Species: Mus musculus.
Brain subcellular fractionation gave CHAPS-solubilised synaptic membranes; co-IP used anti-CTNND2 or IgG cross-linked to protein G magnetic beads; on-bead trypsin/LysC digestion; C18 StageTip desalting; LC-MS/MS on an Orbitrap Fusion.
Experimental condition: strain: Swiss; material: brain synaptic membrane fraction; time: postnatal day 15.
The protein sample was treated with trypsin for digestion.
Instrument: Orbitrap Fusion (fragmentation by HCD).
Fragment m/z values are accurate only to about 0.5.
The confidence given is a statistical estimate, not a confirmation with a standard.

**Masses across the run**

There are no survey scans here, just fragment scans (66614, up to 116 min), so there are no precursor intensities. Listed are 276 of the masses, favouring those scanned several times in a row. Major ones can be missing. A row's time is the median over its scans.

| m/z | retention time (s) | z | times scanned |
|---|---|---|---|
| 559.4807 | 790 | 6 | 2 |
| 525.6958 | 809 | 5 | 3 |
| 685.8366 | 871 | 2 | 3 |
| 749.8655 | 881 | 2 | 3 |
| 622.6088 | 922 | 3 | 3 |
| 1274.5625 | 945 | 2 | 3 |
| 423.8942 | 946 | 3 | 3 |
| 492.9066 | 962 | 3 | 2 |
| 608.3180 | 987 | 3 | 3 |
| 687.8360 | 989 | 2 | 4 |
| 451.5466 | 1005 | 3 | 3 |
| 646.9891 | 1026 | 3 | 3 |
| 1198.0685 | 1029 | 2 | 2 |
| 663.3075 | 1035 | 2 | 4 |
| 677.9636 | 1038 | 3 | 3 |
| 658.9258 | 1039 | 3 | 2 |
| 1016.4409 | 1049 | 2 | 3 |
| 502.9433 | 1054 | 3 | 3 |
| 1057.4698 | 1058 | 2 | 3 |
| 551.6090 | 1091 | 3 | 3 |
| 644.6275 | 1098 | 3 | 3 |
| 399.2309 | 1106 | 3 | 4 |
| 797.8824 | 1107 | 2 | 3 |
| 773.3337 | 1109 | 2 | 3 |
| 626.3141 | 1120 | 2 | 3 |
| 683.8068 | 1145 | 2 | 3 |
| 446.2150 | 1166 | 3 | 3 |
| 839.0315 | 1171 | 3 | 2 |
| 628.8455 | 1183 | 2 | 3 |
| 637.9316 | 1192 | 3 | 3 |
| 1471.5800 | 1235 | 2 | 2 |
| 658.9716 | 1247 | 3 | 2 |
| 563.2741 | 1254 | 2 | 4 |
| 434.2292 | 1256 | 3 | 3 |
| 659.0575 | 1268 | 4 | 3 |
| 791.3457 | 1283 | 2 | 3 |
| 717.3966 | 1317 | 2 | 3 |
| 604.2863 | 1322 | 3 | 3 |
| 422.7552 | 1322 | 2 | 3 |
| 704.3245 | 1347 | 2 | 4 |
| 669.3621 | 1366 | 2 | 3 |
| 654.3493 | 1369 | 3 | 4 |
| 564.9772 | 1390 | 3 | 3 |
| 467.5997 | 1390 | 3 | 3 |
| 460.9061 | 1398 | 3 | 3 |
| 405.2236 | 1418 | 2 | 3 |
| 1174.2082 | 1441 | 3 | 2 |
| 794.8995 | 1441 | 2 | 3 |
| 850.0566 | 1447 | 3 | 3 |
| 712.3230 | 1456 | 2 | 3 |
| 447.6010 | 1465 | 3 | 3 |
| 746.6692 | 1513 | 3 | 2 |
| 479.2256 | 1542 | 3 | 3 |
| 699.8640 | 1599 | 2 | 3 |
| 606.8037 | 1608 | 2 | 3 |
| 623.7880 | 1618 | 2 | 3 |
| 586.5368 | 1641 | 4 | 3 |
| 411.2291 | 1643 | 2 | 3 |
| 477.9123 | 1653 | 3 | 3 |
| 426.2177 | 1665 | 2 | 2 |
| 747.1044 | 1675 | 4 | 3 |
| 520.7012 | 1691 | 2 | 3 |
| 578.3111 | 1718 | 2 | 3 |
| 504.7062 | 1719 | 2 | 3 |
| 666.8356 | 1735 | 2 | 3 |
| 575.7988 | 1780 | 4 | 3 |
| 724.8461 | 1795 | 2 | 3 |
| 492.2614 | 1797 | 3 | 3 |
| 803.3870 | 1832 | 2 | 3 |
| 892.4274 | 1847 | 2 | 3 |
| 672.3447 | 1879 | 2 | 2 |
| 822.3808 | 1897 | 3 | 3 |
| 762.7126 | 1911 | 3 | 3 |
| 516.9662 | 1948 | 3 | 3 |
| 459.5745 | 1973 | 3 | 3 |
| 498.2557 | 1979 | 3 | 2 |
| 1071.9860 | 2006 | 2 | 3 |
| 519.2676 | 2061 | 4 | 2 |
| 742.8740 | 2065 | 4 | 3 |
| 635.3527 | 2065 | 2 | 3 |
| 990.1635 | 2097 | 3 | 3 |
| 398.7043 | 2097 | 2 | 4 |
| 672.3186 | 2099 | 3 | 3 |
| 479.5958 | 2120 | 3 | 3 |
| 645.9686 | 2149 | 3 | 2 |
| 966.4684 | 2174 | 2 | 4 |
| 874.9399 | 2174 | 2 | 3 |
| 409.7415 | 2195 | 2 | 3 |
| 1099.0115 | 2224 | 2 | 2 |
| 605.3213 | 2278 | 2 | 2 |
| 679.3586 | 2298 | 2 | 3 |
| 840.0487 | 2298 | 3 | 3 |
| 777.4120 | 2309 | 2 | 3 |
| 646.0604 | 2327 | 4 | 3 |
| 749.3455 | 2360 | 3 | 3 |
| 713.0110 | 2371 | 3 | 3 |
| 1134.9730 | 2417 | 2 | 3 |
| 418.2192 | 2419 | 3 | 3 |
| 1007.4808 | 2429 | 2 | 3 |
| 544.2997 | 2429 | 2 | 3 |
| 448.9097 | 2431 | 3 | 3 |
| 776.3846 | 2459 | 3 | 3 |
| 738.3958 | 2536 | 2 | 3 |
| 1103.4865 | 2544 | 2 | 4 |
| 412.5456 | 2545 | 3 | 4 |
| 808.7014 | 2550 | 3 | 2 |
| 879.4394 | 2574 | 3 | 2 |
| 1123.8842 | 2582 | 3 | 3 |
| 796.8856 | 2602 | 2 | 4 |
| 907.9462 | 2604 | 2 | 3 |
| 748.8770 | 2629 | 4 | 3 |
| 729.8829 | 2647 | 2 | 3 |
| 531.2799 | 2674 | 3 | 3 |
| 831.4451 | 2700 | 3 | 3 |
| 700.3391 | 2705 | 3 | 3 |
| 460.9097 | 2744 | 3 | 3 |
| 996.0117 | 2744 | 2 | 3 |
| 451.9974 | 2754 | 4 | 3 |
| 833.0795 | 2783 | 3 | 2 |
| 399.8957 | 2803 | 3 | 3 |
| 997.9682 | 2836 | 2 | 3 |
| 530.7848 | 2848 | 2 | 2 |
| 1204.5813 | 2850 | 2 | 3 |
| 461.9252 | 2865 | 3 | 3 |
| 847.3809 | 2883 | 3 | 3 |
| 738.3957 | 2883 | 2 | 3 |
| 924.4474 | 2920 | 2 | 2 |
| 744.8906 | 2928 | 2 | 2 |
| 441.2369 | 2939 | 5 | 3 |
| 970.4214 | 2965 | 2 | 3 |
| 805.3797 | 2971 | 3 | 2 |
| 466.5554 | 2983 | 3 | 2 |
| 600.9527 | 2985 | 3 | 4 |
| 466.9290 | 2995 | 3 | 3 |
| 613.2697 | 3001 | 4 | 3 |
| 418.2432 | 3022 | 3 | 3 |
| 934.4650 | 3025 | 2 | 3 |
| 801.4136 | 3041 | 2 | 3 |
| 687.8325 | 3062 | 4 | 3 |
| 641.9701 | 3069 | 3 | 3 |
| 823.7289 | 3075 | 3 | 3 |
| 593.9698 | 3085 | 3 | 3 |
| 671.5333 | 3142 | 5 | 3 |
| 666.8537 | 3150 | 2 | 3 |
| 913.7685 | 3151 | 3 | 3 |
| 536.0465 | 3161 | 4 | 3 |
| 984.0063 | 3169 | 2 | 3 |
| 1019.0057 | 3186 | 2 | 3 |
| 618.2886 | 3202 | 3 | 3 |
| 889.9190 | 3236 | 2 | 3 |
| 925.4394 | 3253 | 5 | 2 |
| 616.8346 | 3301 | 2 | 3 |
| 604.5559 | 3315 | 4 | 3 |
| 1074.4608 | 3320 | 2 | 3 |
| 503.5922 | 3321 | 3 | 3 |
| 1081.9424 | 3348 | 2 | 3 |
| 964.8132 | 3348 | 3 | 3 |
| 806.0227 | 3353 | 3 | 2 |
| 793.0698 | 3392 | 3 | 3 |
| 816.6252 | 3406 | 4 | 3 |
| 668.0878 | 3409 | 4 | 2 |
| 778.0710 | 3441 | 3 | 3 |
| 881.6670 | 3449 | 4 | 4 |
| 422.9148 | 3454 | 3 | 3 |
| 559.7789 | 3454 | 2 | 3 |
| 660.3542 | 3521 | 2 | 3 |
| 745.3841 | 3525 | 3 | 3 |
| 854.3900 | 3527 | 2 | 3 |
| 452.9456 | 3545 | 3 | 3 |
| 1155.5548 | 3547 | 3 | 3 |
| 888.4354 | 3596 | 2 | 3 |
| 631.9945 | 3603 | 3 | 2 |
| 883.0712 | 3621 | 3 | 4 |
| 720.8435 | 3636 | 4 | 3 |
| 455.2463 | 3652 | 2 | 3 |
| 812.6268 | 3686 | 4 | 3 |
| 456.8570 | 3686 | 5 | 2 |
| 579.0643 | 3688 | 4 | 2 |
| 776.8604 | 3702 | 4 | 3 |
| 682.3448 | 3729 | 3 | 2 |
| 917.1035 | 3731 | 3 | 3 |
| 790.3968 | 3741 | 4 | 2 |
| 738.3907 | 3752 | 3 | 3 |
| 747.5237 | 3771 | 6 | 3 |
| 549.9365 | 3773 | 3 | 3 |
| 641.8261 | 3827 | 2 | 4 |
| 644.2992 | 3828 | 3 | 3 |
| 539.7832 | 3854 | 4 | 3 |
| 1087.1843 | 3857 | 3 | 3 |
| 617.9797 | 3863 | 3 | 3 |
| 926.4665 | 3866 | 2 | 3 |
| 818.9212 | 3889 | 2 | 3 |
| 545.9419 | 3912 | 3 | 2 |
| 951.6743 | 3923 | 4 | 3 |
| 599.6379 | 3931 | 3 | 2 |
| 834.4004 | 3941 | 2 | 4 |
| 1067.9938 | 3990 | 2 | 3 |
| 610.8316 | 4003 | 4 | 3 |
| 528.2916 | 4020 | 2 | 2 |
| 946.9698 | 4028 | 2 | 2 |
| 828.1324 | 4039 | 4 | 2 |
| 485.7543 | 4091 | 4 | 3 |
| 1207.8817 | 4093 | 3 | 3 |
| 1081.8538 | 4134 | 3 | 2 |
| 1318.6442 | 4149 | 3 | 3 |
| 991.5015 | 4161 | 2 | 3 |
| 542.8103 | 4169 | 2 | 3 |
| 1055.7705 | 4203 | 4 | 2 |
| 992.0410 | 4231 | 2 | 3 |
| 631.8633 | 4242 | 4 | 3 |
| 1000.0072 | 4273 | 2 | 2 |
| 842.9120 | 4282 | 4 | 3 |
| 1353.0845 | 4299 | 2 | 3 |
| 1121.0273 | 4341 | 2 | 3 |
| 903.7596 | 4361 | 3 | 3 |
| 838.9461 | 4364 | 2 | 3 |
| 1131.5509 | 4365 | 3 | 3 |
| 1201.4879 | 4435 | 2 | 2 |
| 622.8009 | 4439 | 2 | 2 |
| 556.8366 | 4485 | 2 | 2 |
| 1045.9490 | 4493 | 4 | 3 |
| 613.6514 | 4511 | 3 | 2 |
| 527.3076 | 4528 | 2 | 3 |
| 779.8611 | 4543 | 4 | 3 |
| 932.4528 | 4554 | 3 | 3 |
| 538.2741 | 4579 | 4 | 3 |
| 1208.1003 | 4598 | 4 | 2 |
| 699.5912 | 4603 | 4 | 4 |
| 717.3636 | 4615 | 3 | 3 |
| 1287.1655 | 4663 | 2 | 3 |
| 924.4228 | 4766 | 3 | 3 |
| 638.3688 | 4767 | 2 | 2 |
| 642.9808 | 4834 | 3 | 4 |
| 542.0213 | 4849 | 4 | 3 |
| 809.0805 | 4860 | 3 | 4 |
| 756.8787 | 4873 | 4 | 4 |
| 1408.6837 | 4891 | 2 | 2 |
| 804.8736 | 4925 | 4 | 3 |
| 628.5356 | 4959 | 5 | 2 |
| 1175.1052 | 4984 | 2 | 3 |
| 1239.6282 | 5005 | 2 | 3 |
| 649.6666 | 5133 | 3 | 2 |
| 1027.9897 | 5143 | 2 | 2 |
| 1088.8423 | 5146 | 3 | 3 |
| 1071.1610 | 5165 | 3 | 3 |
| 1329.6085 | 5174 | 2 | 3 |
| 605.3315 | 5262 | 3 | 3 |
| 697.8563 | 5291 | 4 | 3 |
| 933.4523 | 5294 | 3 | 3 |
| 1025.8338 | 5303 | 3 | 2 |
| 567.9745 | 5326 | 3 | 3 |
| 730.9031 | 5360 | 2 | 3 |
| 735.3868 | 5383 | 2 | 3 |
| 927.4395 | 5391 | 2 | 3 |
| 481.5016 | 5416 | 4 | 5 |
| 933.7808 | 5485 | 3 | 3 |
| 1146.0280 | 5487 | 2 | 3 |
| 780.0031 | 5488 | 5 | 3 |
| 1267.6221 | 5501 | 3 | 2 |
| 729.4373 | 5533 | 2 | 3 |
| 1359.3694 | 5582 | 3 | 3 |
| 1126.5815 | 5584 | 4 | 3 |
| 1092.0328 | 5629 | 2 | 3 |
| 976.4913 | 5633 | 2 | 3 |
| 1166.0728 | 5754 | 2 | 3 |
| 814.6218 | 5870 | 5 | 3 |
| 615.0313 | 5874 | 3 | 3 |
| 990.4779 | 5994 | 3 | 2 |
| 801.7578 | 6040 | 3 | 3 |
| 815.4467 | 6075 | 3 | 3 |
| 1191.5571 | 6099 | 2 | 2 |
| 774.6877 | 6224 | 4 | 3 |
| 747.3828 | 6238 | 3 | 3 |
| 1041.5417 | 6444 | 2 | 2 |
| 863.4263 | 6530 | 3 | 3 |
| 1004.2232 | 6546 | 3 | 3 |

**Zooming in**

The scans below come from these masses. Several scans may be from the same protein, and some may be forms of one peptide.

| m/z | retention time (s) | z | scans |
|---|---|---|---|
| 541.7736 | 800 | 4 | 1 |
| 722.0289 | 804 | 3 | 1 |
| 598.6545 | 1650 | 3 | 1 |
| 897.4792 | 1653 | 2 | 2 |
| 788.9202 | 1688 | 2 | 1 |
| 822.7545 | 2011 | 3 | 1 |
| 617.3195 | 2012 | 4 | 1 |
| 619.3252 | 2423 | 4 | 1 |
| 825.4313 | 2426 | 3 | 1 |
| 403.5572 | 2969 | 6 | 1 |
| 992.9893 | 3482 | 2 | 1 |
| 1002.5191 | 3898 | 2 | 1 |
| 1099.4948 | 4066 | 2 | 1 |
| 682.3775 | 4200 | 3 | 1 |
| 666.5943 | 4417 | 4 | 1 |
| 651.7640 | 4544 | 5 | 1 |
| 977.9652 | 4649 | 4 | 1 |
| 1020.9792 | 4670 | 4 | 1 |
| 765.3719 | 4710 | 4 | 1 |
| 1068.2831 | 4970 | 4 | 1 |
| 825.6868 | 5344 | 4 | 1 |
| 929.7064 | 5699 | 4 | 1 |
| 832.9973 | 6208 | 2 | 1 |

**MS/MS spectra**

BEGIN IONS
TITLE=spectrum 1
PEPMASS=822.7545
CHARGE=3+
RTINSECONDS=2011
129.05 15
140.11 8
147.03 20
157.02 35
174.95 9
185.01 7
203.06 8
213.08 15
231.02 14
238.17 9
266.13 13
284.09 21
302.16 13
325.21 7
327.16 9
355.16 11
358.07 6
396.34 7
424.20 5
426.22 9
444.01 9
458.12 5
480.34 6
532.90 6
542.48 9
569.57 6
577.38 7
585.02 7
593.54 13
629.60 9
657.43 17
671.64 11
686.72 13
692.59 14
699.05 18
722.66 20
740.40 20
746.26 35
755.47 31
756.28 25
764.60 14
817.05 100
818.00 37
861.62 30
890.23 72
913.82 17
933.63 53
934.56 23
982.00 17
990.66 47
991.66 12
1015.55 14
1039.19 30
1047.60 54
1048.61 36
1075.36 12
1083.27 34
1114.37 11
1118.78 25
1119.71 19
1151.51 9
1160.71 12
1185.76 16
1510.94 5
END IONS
Suggested sequence: ETAANNSGPDPVKAVETRPSGLQK, probability 0.99
Source protein: MAP7 domain-containing protein 1 (Map7d1, A2AJI0)
Ions assigned:
817.05 prec-H2O+++
890.23 y17++
1047.60 y20++
933.63 y18++
990.66 y19++
746.26 y22+++
1083.27 y21++
755.47 y14++
861.62 y16++
1118.78 y22++
284.09 b3-H2O
722.66 y21+++
147.03 y1
699.05 y20+++
657.43 y12++
1185.76 y11
129.05 y1-H2O
213.08 b2-H2O
231.02 b2
1015.55 y9
593.54 y11++
302.16 b3
1160.71 b23++
355.16 b4-H2O
1114.37 y10
629.60 y6
1151.51 b23-H2O++
444.01 y8++
542.48 y15+++
203.06 a2
577.38 b12++

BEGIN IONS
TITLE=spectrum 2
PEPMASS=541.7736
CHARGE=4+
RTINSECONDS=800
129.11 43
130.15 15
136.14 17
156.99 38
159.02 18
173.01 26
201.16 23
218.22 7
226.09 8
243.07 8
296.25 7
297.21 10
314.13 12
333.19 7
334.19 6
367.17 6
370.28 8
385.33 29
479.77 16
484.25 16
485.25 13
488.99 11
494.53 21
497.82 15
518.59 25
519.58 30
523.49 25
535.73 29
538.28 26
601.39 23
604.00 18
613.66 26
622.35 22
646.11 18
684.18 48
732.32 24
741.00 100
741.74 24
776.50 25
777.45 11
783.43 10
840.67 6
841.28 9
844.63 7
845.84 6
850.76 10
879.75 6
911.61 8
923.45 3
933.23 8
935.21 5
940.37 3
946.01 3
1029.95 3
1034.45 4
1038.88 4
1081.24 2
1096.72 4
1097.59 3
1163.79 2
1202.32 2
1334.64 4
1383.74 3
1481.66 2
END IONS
Suggested sequence: LSVANKAPGTEGQQHQANGEK, probability 0.99
Source protein: Protein lifeguard 2 (Faim2, Q8K097)
Ions assigned:
741.00 y14++
129.11 y1-H2O
613.66 y11++
173.01 a2
776.50 y15++
732.32 y14-NH3++ or y14-H2O++
201.16 b2
622.35 y18+++
494.53 y14+++
646.11 y6
850.76 b17-H2O++
783.43 y7
911.61 y8
933.23 y18++
333.19 y3
840.67 y16++
1096.72 y10
1383.74 y13
1097.59 y10 M+1

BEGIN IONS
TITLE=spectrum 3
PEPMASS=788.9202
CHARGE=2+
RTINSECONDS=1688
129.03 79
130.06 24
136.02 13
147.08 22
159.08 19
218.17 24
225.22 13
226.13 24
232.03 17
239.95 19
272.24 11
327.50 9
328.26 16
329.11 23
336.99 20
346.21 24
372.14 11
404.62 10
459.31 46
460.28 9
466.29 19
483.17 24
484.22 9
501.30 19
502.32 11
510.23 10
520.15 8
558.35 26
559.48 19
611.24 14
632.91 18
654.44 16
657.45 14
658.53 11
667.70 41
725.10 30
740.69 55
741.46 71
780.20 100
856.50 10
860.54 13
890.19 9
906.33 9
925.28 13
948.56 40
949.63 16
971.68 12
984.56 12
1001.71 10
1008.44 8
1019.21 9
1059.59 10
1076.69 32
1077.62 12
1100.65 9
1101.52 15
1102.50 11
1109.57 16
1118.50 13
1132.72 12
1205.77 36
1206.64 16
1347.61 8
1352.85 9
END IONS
Suggested sequence: ENKEQYQVVIQAK, probability 0.99
Source protein: Cadherin-10 (Cdh10, P70408) (or a close relative)
Ions assigned:
780.20 prec-H2O++
129.03 y1-H2O
459.31 y4
667.70 y11++
948.56 y8
1205.77 y10
1076.69 y9
558.35 y5
218.17 y2
346.21 y3
483.17 b4-H2O
226.13 b2-H2O
329.11 y3-NH3 or y6++
147.08 y1
501.30 b4
949.63 y8 M+1
1206.64 y10 M+1
328.26 y3-H2O
1101.52 b9-NH3
657.45 y6
611.24 b5-H2O
1118.50 b9
136.02 imm(Y)
1077.62 y9 M+1
1102.50 b9-NH3 M+1
372.14 b3
510.23 b8++
1059.59 y9-NH3
460.28 y4 M+1
1100.65 b9-H2O

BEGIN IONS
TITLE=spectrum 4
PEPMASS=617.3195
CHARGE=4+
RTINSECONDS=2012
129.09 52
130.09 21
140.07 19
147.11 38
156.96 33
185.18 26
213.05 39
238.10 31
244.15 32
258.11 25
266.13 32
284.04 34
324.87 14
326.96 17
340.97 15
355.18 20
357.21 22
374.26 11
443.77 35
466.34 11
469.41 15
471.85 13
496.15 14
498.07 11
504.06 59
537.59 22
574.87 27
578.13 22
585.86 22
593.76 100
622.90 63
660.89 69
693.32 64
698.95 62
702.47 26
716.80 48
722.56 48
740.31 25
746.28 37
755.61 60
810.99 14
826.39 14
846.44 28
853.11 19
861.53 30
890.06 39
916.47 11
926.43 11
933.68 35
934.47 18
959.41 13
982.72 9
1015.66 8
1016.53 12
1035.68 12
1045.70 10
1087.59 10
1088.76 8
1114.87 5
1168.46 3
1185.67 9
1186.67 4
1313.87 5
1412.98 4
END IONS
Same neutral mass as scan 1, at another charge and at about the same time. Shared peaks include scan 1's y11, y14++, y16++, y17++, y18++, y20+++, y21+++ and y22+++.
Suggested sequence: ETAANNSGPDPVKAVETRPSGLQK, probability 0.99
Source protein: MAP7 domain-containing protein 1 (Map7d1, A2AJI0)
Ions assigned:
593.76 y17+++ or y11++
660.89 y19+++
622.90 y18+++
698.95 y20+++
755.61 y14++
504.06 y14+++
129.09 y1-H2O
722.56 y21+++
213.05 b2-H2O
890.06 y17++
147.11 y1
746.28 y22+++
443.77 y8++
933.68 y18++
284.04 b3-H2O
861.53 y16++
574.87 y16+++
258.11 y2-NH3
355.18 b4-H2O
471.85 y13+++
1087.59 b22-H2O++
1185.67 y11
1015.66 y9
1114.87 y10
1313.87 y12
1412.98 y13
1186.67 y11 M+1
1168.46 y11-NH3

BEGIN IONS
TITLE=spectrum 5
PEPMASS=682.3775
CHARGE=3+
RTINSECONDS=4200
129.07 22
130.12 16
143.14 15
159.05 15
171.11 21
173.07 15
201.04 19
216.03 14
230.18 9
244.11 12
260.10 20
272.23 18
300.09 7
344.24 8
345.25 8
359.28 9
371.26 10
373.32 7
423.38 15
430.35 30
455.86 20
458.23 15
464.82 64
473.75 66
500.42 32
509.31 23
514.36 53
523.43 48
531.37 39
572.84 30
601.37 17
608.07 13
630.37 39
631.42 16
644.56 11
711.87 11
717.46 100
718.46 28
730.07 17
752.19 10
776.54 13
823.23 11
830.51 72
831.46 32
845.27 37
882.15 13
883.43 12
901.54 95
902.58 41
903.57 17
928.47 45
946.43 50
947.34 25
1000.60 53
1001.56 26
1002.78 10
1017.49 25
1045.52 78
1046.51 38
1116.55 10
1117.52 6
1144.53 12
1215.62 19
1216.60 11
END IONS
Suggested sequence: SQRTQEDTVVALSVTGILK, probability 0.99
Source protein: WD repeat-containing protein 7 (Wdr7, Q920I9)
Ions assigned:
717.46 y7
901.54 y9
1045.52 b9
830.51 y8
473.75 b8++
1000.60 y10
514.36 b9-H2O++ or y5-NH3
946.43 b8
523.43 b9++
902.58 y9 M+1
531.37 y5
630.37 y6
1046.51 b9 M+1
845.27 b7
831.46 y8 M+1
572.84 b10++
430.35 y4
718.46 y7 M+1
1001.56 y10 M+1
947.34 b8 M+1
129.07 y1-H2O
260.10 y2
1215.62 b11
601.37 b5 or y12++
631.42 y6 M+1
423.38 b7++
216.03 b2
1144.53 b10
1216.60 b11 M+1
359.28 y7++
344.24 a3
373.32 y3

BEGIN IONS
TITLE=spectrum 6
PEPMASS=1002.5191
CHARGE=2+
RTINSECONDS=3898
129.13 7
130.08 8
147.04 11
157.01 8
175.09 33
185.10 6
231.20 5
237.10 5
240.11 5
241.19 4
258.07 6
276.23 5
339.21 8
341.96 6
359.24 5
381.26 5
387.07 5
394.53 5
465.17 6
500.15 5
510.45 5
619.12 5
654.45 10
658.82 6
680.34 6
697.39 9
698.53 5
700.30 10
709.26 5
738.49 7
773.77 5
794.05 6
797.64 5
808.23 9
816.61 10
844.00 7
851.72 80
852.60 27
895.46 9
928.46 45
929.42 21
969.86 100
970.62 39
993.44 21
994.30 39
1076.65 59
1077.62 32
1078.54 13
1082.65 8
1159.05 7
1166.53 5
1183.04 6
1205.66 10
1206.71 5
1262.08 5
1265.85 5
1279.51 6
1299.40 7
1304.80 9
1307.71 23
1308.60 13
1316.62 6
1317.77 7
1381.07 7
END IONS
Suggested sequence: [Acetyl]-MESGPRVEPGPGAPAAVLAR, probability 0.99
Source protein: MAP7 domain-containing protein 1 (Map7d1, A2AJI0)
Ions assigned:
851.72 y18++
1076.65 y12
928.46 b8
175.09 y1
1077.62 y12 M+1
1307.71 b13
993.44 prec-H2O++
929.42 b8 M+1
1308.60 b13 M+1
1205.66 y13
700.30 b6
654.45 b13++
808.23 y17++
1304.80 y14
697.39 y7
157.01 y1-H2O
1082.65 b10
680.34 y7-NH3
1206.71 y13 M+1
698.53 y7 M+1
359.24 y3

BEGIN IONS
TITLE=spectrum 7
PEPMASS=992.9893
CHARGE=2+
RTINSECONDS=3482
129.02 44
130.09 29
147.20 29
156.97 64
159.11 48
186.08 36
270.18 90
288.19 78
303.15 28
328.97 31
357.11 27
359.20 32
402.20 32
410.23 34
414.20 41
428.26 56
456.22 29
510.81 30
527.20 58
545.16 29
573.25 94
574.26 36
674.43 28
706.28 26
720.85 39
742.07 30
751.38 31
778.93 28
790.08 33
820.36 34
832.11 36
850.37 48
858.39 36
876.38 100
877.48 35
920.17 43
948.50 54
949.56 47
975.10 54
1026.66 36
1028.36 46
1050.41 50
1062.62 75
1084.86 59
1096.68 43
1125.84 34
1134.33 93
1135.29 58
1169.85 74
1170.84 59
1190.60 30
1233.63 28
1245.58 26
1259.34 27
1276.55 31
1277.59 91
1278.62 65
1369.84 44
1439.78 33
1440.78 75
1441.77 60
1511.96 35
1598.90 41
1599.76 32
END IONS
Suggested sequence: SSLVSAYSQSVSDTPESIK, probability 0.99
Source protein: Double zinc ribbon and ankyrin repeat-containing protein 1 (Dzank1, Q8C008)
Ions assigned:
876.38 y8
573.25 y5
1277.59 y12
270.18 b3-H2O
288.19 b3
1062.62 y10
1440.78 y13
1278.62 y12 M+1
156.97 b2-H2O
1441.77 y13 M+1
527.20 b6-H2O
129.02 y1-H2O
1598.90 y15
720.85 y13++
574.26 y5 M+1
1511.96 y14
877.48 y8 M+1
1599.76 y15 M+1
1190.60 y11
545.16 b6
456.22 b5-H2O
147.20 y1
674.43 y6

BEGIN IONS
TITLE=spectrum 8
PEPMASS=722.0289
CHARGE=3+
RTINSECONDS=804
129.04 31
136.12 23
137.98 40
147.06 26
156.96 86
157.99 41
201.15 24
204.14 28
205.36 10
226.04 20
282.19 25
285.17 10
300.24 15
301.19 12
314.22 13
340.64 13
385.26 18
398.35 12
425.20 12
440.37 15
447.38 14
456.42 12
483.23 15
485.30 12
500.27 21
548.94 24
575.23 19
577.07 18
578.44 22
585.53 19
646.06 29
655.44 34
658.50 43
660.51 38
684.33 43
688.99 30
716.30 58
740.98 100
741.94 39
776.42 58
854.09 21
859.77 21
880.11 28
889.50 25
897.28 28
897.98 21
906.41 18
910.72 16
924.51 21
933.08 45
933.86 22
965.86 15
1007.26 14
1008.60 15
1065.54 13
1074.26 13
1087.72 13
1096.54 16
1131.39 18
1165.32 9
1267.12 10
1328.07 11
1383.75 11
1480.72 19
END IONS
The same neutral mass as scan 2, at another charge and at about the same time. The peaks in common include that scan's b2, y6, y10, y13, y14++, y15++ and y18++.
Suggested sequence: LSVANKAPGTEGQQHQANGEK, probability 0.99
Source protein: Protein lifeguard 2 (Faim2, Q8K097)
Ions assigned:
740.98 y14++
716.30 prec-H2O+++
776.42 y15++
933.08 y18++
684.33 b7
655.44 y19+++
129.04 y1-H2O
646.06 y6
897.28 y17++
147.06 y1
282.19 b3-H2O
201.15 b2
548.94 y10++
500.27 y5-H2O
859.77 b17++
1480.72 y14
1096.54 y10
300.24 b3
447.38 y4 or y8-H2O++
485.30 b5
1383.75 y13

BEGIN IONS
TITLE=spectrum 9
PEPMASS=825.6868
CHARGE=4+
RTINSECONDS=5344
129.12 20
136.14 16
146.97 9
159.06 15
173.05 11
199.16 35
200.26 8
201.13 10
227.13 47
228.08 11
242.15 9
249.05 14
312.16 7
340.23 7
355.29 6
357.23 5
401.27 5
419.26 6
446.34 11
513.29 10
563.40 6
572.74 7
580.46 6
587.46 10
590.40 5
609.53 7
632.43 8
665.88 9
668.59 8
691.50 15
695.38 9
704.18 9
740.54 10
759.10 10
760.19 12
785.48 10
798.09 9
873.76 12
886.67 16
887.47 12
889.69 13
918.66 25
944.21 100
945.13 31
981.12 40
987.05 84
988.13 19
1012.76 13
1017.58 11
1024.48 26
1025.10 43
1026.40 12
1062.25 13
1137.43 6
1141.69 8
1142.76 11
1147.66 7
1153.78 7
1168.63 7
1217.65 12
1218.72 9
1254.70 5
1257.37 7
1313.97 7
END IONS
Suggested sequence: LLIQGDSSGRLNIWNIADIAEKQEADEGLK picked at isotope +3, probability 0.98
Source protein: WD repeat-containing protein 7 (Wdr7, Q920I9)
Ions assigned:
944.21 y26+++
227.13 b2
199.16 a2
1024.48 y28+++
129.12 y1-H2O
886.67 y24+++
159.06 imm(W)
1062.25 y29+++
1217.65 y11
446.34 y4
1017.58 y9
759.10 y14++
665.88 y12++
242.15 y2-H2O
1218.72 y11 M+1
146.97 y1
632.43 y6
609.53 y11++
340.23 b3
312.16 a3
1254.70 b12

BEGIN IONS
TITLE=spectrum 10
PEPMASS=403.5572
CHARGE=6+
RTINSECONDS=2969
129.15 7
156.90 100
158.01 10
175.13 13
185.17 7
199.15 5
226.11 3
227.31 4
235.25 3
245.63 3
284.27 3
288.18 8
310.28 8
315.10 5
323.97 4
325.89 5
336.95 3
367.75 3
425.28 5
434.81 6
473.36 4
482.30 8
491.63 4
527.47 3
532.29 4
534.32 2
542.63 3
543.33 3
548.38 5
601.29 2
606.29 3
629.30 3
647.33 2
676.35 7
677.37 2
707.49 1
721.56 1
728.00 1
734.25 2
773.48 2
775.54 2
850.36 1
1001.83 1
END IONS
Suggested sequence: IVYRDLKPENILLDDHGHIR, probability 0.99
Source protein: G protein-coupled receptor kinase 4 (Grk4, O70291) (or a close relative)
Ions assigned:
175.13 y1
288.18 y2
482.30 y4
310.28 y5++
185.17 a2
425.28 y3
532.29 b4
367.75 y6++
601.29 y5-H2O
647.33 b5
734.25 y6
775.54 b13-H2O++

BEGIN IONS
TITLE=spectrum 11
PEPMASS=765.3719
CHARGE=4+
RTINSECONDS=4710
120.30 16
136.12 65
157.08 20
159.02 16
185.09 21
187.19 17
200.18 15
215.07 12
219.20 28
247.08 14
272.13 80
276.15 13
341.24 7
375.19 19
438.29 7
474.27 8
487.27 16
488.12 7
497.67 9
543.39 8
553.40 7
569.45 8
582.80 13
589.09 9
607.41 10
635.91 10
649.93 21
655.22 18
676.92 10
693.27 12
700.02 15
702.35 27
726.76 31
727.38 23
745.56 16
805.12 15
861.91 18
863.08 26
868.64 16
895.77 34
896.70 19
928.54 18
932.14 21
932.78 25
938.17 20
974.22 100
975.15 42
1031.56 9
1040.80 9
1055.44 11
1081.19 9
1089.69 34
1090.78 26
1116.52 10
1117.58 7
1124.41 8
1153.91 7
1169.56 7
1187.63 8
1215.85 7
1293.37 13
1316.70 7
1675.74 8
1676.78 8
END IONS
Suggested sequence: VFQVDYEPPKMVSSEDNVEDALKGFSK, probability 0.99
Source protein: Double zinc ribbon and ankyrin repeat-containing protein 1 (Dzank1, Q8C008)
Ions assigned:
136.12 imm(Y)
1089.69 y20++
895.77 y24+++
726.76 y13++ or y20+++
219.20 a2
863.08 y16++
938.17 y25+++
375.19 b3
928.54 y17++
120.30 imm(F)
247.08 b2
1293.37 y23++
589.09 b5
497.67 y9++
474.27 b4
1153.91 y21++
1316.70 b11-H2O
438.29 y4

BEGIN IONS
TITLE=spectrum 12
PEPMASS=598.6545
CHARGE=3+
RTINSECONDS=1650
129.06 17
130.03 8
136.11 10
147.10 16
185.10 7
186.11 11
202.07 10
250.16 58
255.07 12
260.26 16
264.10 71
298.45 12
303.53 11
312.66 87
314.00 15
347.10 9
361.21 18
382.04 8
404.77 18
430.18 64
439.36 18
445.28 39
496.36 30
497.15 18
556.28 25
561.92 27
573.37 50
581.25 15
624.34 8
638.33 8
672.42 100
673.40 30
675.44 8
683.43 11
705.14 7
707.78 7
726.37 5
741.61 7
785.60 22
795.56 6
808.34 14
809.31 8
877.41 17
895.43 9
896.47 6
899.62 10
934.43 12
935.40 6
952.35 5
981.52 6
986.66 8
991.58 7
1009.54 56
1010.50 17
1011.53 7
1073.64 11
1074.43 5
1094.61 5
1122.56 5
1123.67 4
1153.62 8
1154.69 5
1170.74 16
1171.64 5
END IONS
Suggested sequence: ARDSPPPSSNIVQGQIK, probability 0.99
Source protein: WD repeat-containing protein 7 (Wdr7, Q920I9)
Ions assigned:
672.42 y6
312.66 b6++
264.10 b5++
430.18 b4
1009.54 b10
573.37 y5
445.28 y4
496.36 b10-H2O++
673.40 y6 M+1
561.92 b11++
556.28 y5-NH3
785.60 y7
361.21 b7++
404.77 b8++
439.36 b9-H2O++
129.06 y1-H2O
1010.50 b10 M+1
877.41 b9-H2O
1170.74 y11
147.10 y1
260.26 y2
808.34 b8
1073.64 y10
899.62 y8
895.43 b9
675.44 b13++
1153.62 y11-NH3
809.31 b8 M+1
986.66 y9
624.34 b6
991.58 b10-H2O
896.47 b9 M+1
726.37 y14++
1122.56 b11
1154.69 y11-NH3 M+1
1171.64 y11 M+1
1123.67 b11 M+1

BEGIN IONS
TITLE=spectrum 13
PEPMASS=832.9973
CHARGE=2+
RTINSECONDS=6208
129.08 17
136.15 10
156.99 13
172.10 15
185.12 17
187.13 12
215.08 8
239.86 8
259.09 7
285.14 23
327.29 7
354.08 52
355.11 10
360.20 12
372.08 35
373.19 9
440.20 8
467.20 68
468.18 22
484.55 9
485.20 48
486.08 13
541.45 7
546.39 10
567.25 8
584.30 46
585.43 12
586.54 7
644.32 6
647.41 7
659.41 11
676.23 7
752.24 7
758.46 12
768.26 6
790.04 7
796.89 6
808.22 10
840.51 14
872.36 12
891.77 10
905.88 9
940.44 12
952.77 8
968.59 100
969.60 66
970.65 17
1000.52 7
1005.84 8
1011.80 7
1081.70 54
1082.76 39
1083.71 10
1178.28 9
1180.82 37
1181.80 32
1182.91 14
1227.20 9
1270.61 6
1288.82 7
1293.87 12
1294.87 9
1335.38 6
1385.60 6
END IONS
Suggested sequence: [Acetyl]-AGNSLVLPIVLWGRK, probability 0.99
Source protein: WD repeat-containing protein 7 (Wdr7, Q920I9)
Ions assigned:
968.59 y8
467.20 b5-H2O
969.60 y8 M+1
1081.70 y9
354.08 b4-H2O
485.20 b5
584.30 b6
1082.76 y9 M+1
1180.82 y10
372.08 b4
1181.80 y10 M+1
285.14 b3
129.08 y1-H2O
486.08 b5 M+1
1293.87 y11
360.20 y3
758.46 y6
585.43 b6 M+1
659.41 y5
546.39 y4
1294.87 y11 M+1
373.19 b4 M+1
567.25 b6-NH3
541.45 y9++
1288.82 b12-NH3
647.41 y11++

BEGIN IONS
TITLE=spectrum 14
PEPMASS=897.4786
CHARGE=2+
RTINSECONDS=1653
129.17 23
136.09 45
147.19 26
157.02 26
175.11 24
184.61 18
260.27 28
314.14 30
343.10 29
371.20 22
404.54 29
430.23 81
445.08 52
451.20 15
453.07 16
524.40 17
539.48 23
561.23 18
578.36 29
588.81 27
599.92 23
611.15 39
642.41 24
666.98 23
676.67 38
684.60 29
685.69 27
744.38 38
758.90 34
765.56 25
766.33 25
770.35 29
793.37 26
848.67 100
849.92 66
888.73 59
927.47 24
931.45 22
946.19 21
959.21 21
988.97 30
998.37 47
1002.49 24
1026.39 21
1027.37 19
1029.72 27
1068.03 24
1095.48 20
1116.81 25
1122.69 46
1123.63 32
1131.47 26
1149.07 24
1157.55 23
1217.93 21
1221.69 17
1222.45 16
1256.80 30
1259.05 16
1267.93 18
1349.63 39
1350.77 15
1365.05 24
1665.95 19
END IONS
The same neutral mass as scan 12, in a different charge state and at about the same time. The peaks in common include that scan's b4, b11, y1, y2 and y4.
Suggested sequence: ARDSPPPSSNIVQGQIK, probability 0.99
Source protein: WD repeat-containing protein 7 (Wdr7, Q920I9)
Ions assigned:
430.23 b4
888.73 prec-H2O++
445.08 y4
1122.69 b11
1349.63 b13
1123.63 b11 M+1
343.10 b3
260.27 y2
147.19 y1
129.17 y1-H2O
371.20 y3-NH3
1267.93 y12
1221.69 b12
1350.77 b13 M+1

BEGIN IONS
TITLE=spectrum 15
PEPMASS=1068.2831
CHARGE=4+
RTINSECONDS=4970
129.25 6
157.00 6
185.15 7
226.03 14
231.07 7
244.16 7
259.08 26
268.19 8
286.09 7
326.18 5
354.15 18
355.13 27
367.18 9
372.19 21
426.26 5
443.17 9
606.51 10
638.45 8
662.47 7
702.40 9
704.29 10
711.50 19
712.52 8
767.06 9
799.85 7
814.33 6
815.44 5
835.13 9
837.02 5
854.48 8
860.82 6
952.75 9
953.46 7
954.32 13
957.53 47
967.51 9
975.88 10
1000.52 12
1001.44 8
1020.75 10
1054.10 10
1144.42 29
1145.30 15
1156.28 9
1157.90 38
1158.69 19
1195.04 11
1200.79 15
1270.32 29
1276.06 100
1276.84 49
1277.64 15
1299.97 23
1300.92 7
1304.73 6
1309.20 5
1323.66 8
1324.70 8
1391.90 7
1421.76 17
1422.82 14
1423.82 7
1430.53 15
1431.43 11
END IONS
Suggested sequence: EELAPQEPQWSLPSKEMPGSLVN[Deamidated]GLQPLPAHQENGFSPK picked at isotope +2, probability 0.65 or EELAPQEPQWSLPSKEMPGSLVNGLQPLPAHQEN[Deamidated]GFSPK picked at isotope +2, probability 0.10 or EELAPQEPQWSLPSKEMPGSLVNGLQ[Deamidated]PLPAHQENGFSPK picked at isotope +2, probability 0.05 or EELAPQEPQWSLPSKEMPGSLVNGLQPLPAHQENGFSPK picked at isotope +3, probability 0.05
Either deamidation, or the instrument picked a heavier isotope.
Source protein: MAP7 domain-containing protein 1 (Map7d1, A2AJI0)
Ions assigned, assuming the first:
1276.06 y35+++
1157.90 y32+++
1144.42 y22++
259.08 b2
1299.97 y36+++
372.19 b3
711.50 y13++
354.15 b3-H2O
1421.76 y13
1430.53 y27++
226.03 y2-H2O
1422.82 y13 M+1
954.32 y27+++
606.51 y11++
443.17 b4
967.51 y18++
268.19 y5++
1324.70 y12
231.07 a2
244.16 y2
129.25 y1-H2O

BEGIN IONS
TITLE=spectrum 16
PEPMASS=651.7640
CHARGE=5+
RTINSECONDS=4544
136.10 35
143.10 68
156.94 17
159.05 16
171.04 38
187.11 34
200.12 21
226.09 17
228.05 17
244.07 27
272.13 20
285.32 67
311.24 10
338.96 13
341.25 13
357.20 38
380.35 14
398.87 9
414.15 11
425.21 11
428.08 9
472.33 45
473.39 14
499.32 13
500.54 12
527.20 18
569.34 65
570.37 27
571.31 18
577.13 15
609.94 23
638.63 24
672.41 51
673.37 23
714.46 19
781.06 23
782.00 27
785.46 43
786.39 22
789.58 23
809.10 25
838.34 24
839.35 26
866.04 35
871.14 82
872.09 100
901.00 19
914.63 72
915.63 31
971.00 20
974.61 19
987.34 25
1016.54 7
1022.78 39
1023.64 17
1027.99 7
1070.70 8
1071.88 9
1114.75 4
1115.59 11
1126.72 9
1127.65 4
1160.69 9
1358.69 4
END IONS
Suggested sequence: AVENLIPPVQHSLLDQKDKELVICPPVTR picked at isotope +3, probability 0.90
Source protein: WD repeat-containing protein 7 (Wdr7, Q920I9)
Ions assigned:
871.14 y15++
143.10 a2
285.32 y5++
569.34 y5
672.41 y6
472.33 y4
785.46 y7
357.20 y3-H2O
171.04 b2
570.37 y5 M+1
839.35 y22+++
673.37 y6 M+1
786.39 y7 M+1
272.13 a3
527.20 b5
473.39 y4 M+1
499.32 a5 or y9++
414.15 b4
1126.72 y10
1127.65 y10 M+1

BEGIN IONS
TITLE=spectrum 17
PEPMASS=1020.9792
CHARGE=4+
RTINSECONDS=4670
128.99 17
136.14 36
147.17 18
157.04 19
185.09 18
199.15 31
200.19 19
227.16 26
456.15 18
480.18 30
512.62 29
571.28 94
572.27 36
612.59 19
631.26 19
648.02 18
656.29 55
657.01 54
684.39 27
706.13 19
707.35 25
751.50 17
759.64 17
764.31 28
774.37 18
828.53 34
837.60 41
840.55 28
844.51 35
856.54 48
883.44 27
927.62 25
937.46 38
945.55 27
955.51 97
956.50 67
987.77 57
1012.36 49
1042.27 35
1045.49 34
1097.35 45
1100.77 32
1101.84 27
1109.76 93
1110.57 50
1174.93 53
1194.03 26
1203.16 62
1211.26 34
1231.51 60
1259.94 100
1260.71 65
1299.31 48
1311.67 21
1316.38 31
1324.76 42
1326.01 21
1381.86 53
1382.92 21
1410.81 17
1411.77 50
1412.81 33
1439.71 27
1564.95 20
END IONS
Suggested sequence: EDIRDNIVSYNDEGGGEEDTQAFDIGTLRNPAAIEEK, probability 0.90
Source protein: Cadherin-10 (Cdh10, P70408)
Ions assigned:
1259.94 y24++
955.51 b8
1109.76 y20++
956.50 b8 M+1
1231.51 y23++
987.77 y18++
1381.86 y26++
1411.77 y13
856.54 b7
837.60 y15++
937.46 b8-H2O or y17++
136.14 imm(Y)
1045.49 y19++ or b19-H2O++
1412.81 y13 M+1
764.31 y14++
883.44 y25+++
1194.03 y22-NH3++ or y22-H2O++
227.16 b2-H2O
147.17 y1
128.99 y1-H2O

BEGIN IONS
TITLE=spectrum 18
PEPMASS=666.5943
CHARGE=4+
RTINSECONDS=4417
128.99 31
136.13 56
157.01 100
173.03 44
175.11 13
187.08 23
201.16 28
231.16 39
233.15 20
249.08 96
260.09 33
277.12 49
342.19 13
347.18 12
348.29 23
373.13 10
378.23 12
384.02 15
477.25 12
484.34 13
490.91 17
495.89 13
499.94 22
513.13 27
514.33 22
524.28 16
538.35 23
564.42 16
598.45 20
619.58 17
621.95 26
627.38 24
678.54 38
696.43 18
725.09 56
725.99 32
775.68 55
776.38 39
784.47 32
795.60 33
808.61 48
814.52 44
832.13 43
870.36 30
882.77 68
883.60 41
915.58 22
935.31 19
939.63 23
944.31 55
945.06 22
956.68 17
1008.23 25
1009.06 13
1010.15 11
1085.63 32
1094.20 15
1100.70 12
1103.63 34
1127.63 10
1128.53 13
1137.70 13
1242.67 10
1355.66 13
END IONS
Suggested sequence: YILSGDGAGTLFIIDEKTGDIHATR, probability 0.99
Source protein: Cadherin-10 (Cdh10, P70408)
Ions assigned:
157.01 y1-H2O
249.08 a2
136.13 imm(Y)
944.31 y17++
277.12 b2
808.61 y14++
678.54 y12++
870.36 y8
621.95 y11++
1008.23 y19++
499.94 y9++
915.58 y16++
598.45 b12++
564.42 y10++
1094.20 y21++
175.11 y1
1137.70 y22++
1128.53 y22-H2O++
484.34 y4
1355.66 y12
477.25 b4
347.18 y3
1127.63 y10
1242.67 y11

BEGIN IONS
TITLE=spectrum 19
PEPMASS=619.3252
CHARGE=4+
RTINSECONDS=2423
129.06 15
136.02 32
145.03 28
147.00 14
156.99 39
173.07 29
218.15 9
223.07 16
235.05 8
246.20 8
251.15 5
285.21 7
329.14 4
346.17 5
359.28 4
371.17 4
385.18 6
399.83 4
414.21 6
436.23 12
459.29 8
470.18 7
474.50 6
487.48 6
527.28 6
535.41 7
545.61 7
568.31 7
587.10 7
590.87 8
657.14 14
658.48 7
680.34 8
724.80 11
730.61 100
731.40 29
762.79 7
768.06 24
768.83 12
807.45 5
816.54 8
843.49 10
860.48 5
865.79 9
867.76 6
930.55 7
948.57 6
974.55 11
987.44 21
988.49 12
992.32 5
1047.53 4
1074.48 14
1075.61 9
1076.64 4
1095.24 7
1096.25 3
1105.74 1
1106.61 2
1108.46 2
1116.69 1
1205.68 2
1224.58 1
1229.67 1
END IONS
Against scan 3, the neutral mass is about 897.45 Da heavier. Shared peaks include that scan's y1, y2, y3, y4, y6, y8 and y10.
Suggested sequence: TALPNMNRENKEQYQVVIQAK, probability 0.99
Source protein: Cadherin-10 (Cdh10, P70408)
Ions assigned:
730.61 y18+++
136.02 imm(Y)
173.07 b2
145.03 a2
768.06 y19+++
129.06 y1-H2O
147.00 y1
657.14 y6
218.15 y2
459.29 y4
930.55 y8-H2O
1095.24 y18++
658.48 y11-H2O++
948.57 y8
346.17 y3
1205.68 y10

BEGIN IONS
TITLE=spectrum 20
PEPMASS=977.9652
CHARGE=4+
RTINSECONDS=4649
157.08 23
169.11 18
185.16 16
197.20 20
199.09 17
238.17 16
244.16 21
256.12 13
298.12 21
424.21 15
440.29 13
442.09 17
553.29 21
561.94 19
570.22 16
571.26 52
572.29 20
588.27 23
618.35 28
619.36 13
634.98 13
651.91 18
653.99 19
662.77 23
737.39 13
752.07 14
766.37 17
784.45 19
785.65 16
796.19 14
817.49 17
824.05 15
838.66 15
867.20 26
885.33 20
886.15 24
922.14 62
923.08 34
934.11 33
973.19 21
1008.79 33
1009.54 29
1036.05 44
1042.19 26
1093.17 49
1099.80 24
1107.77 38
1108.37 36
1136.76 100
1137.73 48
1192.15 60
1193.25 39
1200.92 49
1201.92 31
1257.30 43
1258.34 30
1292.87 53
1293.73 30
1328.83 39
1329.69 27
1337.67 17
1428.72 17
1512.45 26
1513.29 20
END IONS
Suggested sequence: QDAGSEPVTPASLAALQSDVQ[Deamidated]PVGHDYVEEVRNDEGK, probability 0.30 or QDAGSEPVTPASLAALQ[Deamidated]SDVQPVGHDYVEEVRNDEGK, probability 0.05
Positional isomers that this scan does not fully resolve.
Source protein: Zinc finger RNA-binding protein (Zfr, O88532), if the peptide is right
Ions assigned, assuming the first:
1136.76 y20++
922.14 y16++
1292.87 y23++
1200.92 y21++
1036.05 y18++
1257.30 y22++
1328.83 y24++
1108.37 y31+++
1008.79 y28+++
886.15 y24+++
588.27 b6
298.12 b3-NH3
244.16 b2
885.33 b9
784.45 b8
442.09 b5-NH3
1428.72 y26++
1337.67 y11
766.37 b8-H2O
817.49 y7
570.22 b6-H2O
824.05 y14++

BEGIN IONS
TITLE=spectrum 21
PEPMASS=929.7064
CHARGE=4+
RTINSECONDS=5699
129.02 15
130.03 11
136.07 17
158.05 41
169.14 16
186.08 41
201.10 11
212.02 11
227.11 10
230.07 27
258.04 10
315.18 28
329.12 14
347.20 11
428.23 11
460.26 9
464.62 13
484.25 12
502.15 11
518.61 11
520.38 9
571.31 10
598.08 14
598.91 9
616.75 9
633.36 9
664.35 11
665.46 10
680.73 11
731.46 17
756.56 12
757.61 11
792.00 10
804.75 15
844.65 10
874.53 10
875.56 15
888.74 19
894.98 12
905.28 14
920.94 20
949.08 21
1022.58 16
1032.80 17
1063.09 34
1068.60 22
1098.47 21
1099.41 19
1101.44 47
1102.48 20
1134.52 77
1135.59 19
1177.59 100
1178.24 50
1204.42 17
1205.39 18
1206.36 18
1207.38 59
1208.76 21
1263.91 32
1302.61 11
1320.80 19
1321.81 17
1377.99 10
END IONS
Suggested sequence: NAEVDYRIIDGDGTDMFDIITEKDTQEGIITVK picked at isotope +1, probability 0.90
Source protein: Cadherin-10 (Cdh10, P70408)
Ions assigned:
1177.59 y21++ or y31+++
1134.52 y30+++
1178.24 b21++
1101.44 y29+++
186.08 b2
158.05 a2
1063.09 y28+++
1263.91 y23++
315.18 b3
1098.47 y19++
731.46 y13++
136.07 imm(Y)
169.14 b2-NH3
129.02 y1-H2O
347.20 y3
1377.99 y25++
844.65 y15++
874.53 b16-H2O++
460.26 y4

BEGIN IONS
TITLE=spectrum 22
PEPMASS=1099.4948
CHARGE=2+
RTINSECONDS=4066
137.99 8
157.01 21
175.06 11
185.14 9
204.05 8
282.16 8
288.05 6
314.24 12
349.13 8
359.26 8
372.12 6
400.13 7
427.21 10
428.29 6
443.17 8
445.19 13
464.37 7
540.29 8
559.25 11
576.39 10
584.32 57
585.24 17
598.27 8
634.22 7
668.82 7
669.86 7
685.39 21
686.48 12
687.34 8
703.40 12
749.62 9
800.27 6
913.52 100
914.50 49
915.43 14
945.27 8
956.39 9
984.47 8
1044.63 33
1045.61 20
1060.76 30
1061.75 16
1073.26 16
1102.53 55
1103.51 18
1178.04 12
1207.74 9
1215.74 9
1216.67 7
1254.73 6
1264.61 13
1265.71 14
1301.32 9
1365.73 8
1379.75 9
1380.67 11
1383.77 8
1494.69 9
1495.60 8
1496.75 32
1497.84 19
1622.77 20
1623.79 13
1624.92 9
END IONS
Suggested sequence: SSSSNLGADDGYMPMTPGAALR, probability 0.99
Source protein: Insulin receptor substrate 2 (Irs2, P81122)
Ions assigned:
913.52 y9
584.32 y6
914.50 y9 M+1
1044.63 y10
685.39 y7
157.01 b2-H2O
1045.61 y10 M+1
1622.77 y16
585.24 y6 M+1
1623.79 y16 M+1
1264.61 y12
445.19 b5-H2O
686.48 y7 M+1
175.06 b2 or y1
559.25 b6-NH3
576.39 b6
1207.74 y11
1379.75 y13
1494.69 y14
359.26 y3
349.13 b4

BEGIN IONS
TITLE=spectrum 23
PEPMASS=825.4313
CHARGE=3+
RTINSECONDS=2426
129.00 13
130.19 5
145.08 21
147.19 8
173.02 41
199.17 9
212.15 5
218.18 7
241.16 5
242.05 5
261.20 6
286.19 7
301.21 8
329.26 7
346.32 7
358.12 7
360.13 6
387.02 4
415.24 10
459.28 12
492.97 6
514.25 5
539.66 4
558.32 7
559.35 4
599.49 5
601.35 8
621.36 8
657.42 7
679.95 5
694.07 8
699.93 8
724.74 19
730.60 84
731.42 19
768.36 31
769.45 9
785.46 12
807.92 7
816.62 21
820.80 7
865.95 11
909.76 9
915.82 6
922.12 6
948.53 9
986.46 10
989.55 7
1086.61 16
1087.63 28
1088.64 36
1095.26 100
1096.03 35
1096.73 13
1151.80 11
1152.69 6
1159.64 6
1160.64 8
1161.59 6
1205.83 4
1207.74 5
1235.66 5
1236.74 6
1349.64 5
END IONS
The same neutral mass as scan 19, at another charge and at about the same time. Shared peaks include that scan's y2, y3, y4, y6, y8, y18++, y18+++ and y19+++.
Suggested sequence: TALPNMNRENKEQYQVVIQAK, probability 0.99
Source protein: Cadherin-10 (Cdh10, P70408)
Ions assigned:
1095.26 y18++
730.60 y18+++
173.02 b2
768.36 y19+++
145.08 a2
724.74 y12++ or y18-H2O+++
129.00 y1-H2O
459.28 y4
785.46 y7
1151.80 y19++
909.76 b15++
948.53 y8
147.19 y1
699.93 b12++
558.32 y5
346.32 y3
989.55 y16++
286.19 b3
218.18 y2
657.42 y6
514.25 b9++

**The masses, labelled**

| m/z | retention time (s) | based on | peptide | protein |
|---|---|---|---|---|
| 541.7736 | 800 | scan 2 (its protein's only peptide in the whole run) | LSVANKAPGTEGQQHQANGEK | Faim2 (rests on one peptide) |
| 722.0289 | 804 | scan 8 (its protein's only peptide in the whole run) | LSVANKAPGTEGQQHQANGEK | Faim2 (rests on one peptide) |
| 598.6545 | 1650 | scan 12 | ARDSPPPSSNIVQGQIK | Wdr7 |
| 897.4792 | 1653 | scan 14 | ARDSPPPSSNIVQGQIK | Wdr7 |
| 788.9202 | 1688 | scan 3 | ENKEQYQVVIQAK | Cdh10 (or a close relative) |
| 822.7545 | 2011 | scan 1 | ETAANNSGPDPVKAVETRPSGLQK | Map7d1 |
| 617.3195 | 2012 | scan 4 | ETAANNSGPDPVKAVETRPSGLQK | Map7d1 |
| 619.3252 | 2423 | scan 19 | TALPNMNRENKEQYQVVIQAK | Cdh10 |
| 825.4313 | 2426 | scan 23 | TALPNMNRENKEQYQVVIQAK | Cdh10 |
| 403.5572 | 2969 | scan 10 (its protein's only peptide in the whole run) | IVYRDLKPENILLDDHGHIR | Grk4 (or a close relative) (rests on one peptide) |
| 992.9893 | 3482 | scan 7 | SSLVSAYSQSVSDTPESIK | Dzank1 |
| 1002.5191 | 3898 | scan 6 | [Acetyl]-MESGPRVEPGPGAPAAVLAR | Map7d1 |
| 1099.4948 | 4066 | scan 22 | SSSSNLGADDGYMPMTPGAALR | Irs2 |
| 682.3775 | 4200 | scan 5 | SQRTQEDTVVALSVTGILK | Wdr7 |
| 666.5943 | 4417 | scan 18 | YILSGDGAGTLFIIDEKTGDIHATR | Cdh10 |
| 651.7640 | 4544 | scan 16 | AVENLIPPVQHSLLDQKDKELVICPPVTR picked at isotope +3 | Wdr7 |
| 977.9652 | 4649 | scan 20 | QDAGSEPVTPASLAALQSDVQ[Deamidated]PVGHDYVEEVRNDEGK (only a guess) | Zfr, if the peptide is right |
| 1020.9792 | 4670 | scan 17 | EDIRDNIVSYNDEGGGEEDTQAFDIGTLRNPAAIEEK | Cdh10 |
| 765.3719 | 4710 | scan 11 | VFQVDYEPPKMVSSEDNVEDALKGFSK | Dzank1 |
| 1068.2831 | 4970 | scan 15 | EELAPQEPQWSLPSKEMPGSLVN[Deamidated]GLQPLPAHQENGFSPK picked at isotope +2 (uncertain) | Map7d1 |
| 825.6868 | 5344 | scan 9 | LLIQGDSSGRLNIWNIADIAEKQEADEGLK picked at isotope +3 | Wdr7 |
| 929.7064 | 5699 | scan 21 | NAEVDYRIIDGDGTDMFDIITEKDTQEGIITVK picked at isotope +1 | Cdh10 |
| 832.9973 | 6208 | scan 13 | [Acetyl]-AGNSLVLPIVLWGRK | Wdr7 |

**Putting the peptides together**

- Scans 1, 4, 6 and 15: 3 peptides of MAP7 domain-containing protein 1 (Map7d1, A2AJI0). These scans cover residues 1-20, 740-763 and 769-807 of its 846 residues.
- Scans 3, 17, 18, 19, 21 and 23: 5 peptides of Cadherin-10 (Cdh10, P70408). These scans cover residues 91-115, 220-240, 301-333 and 648-684 of its 788 residues. 1 of the peptides could also come from a close relative.
- Scans 5, 9, 12, 13, 14 and 16: 5 peptides of WD repeat-containing protein 7 (Wdr7, Q920I9). These scans cover residues 2-16, 169-187, 303-331, 343-372 and 932-948 of its 1489 residues.
- Scans 7 and 11: 2 peptides of Double zinc ribbon and ankyrin repeat-containing protein 1 (Dzank1, Q8C008). These scans cover residues 99-125 and 593-611 of its 778 residues.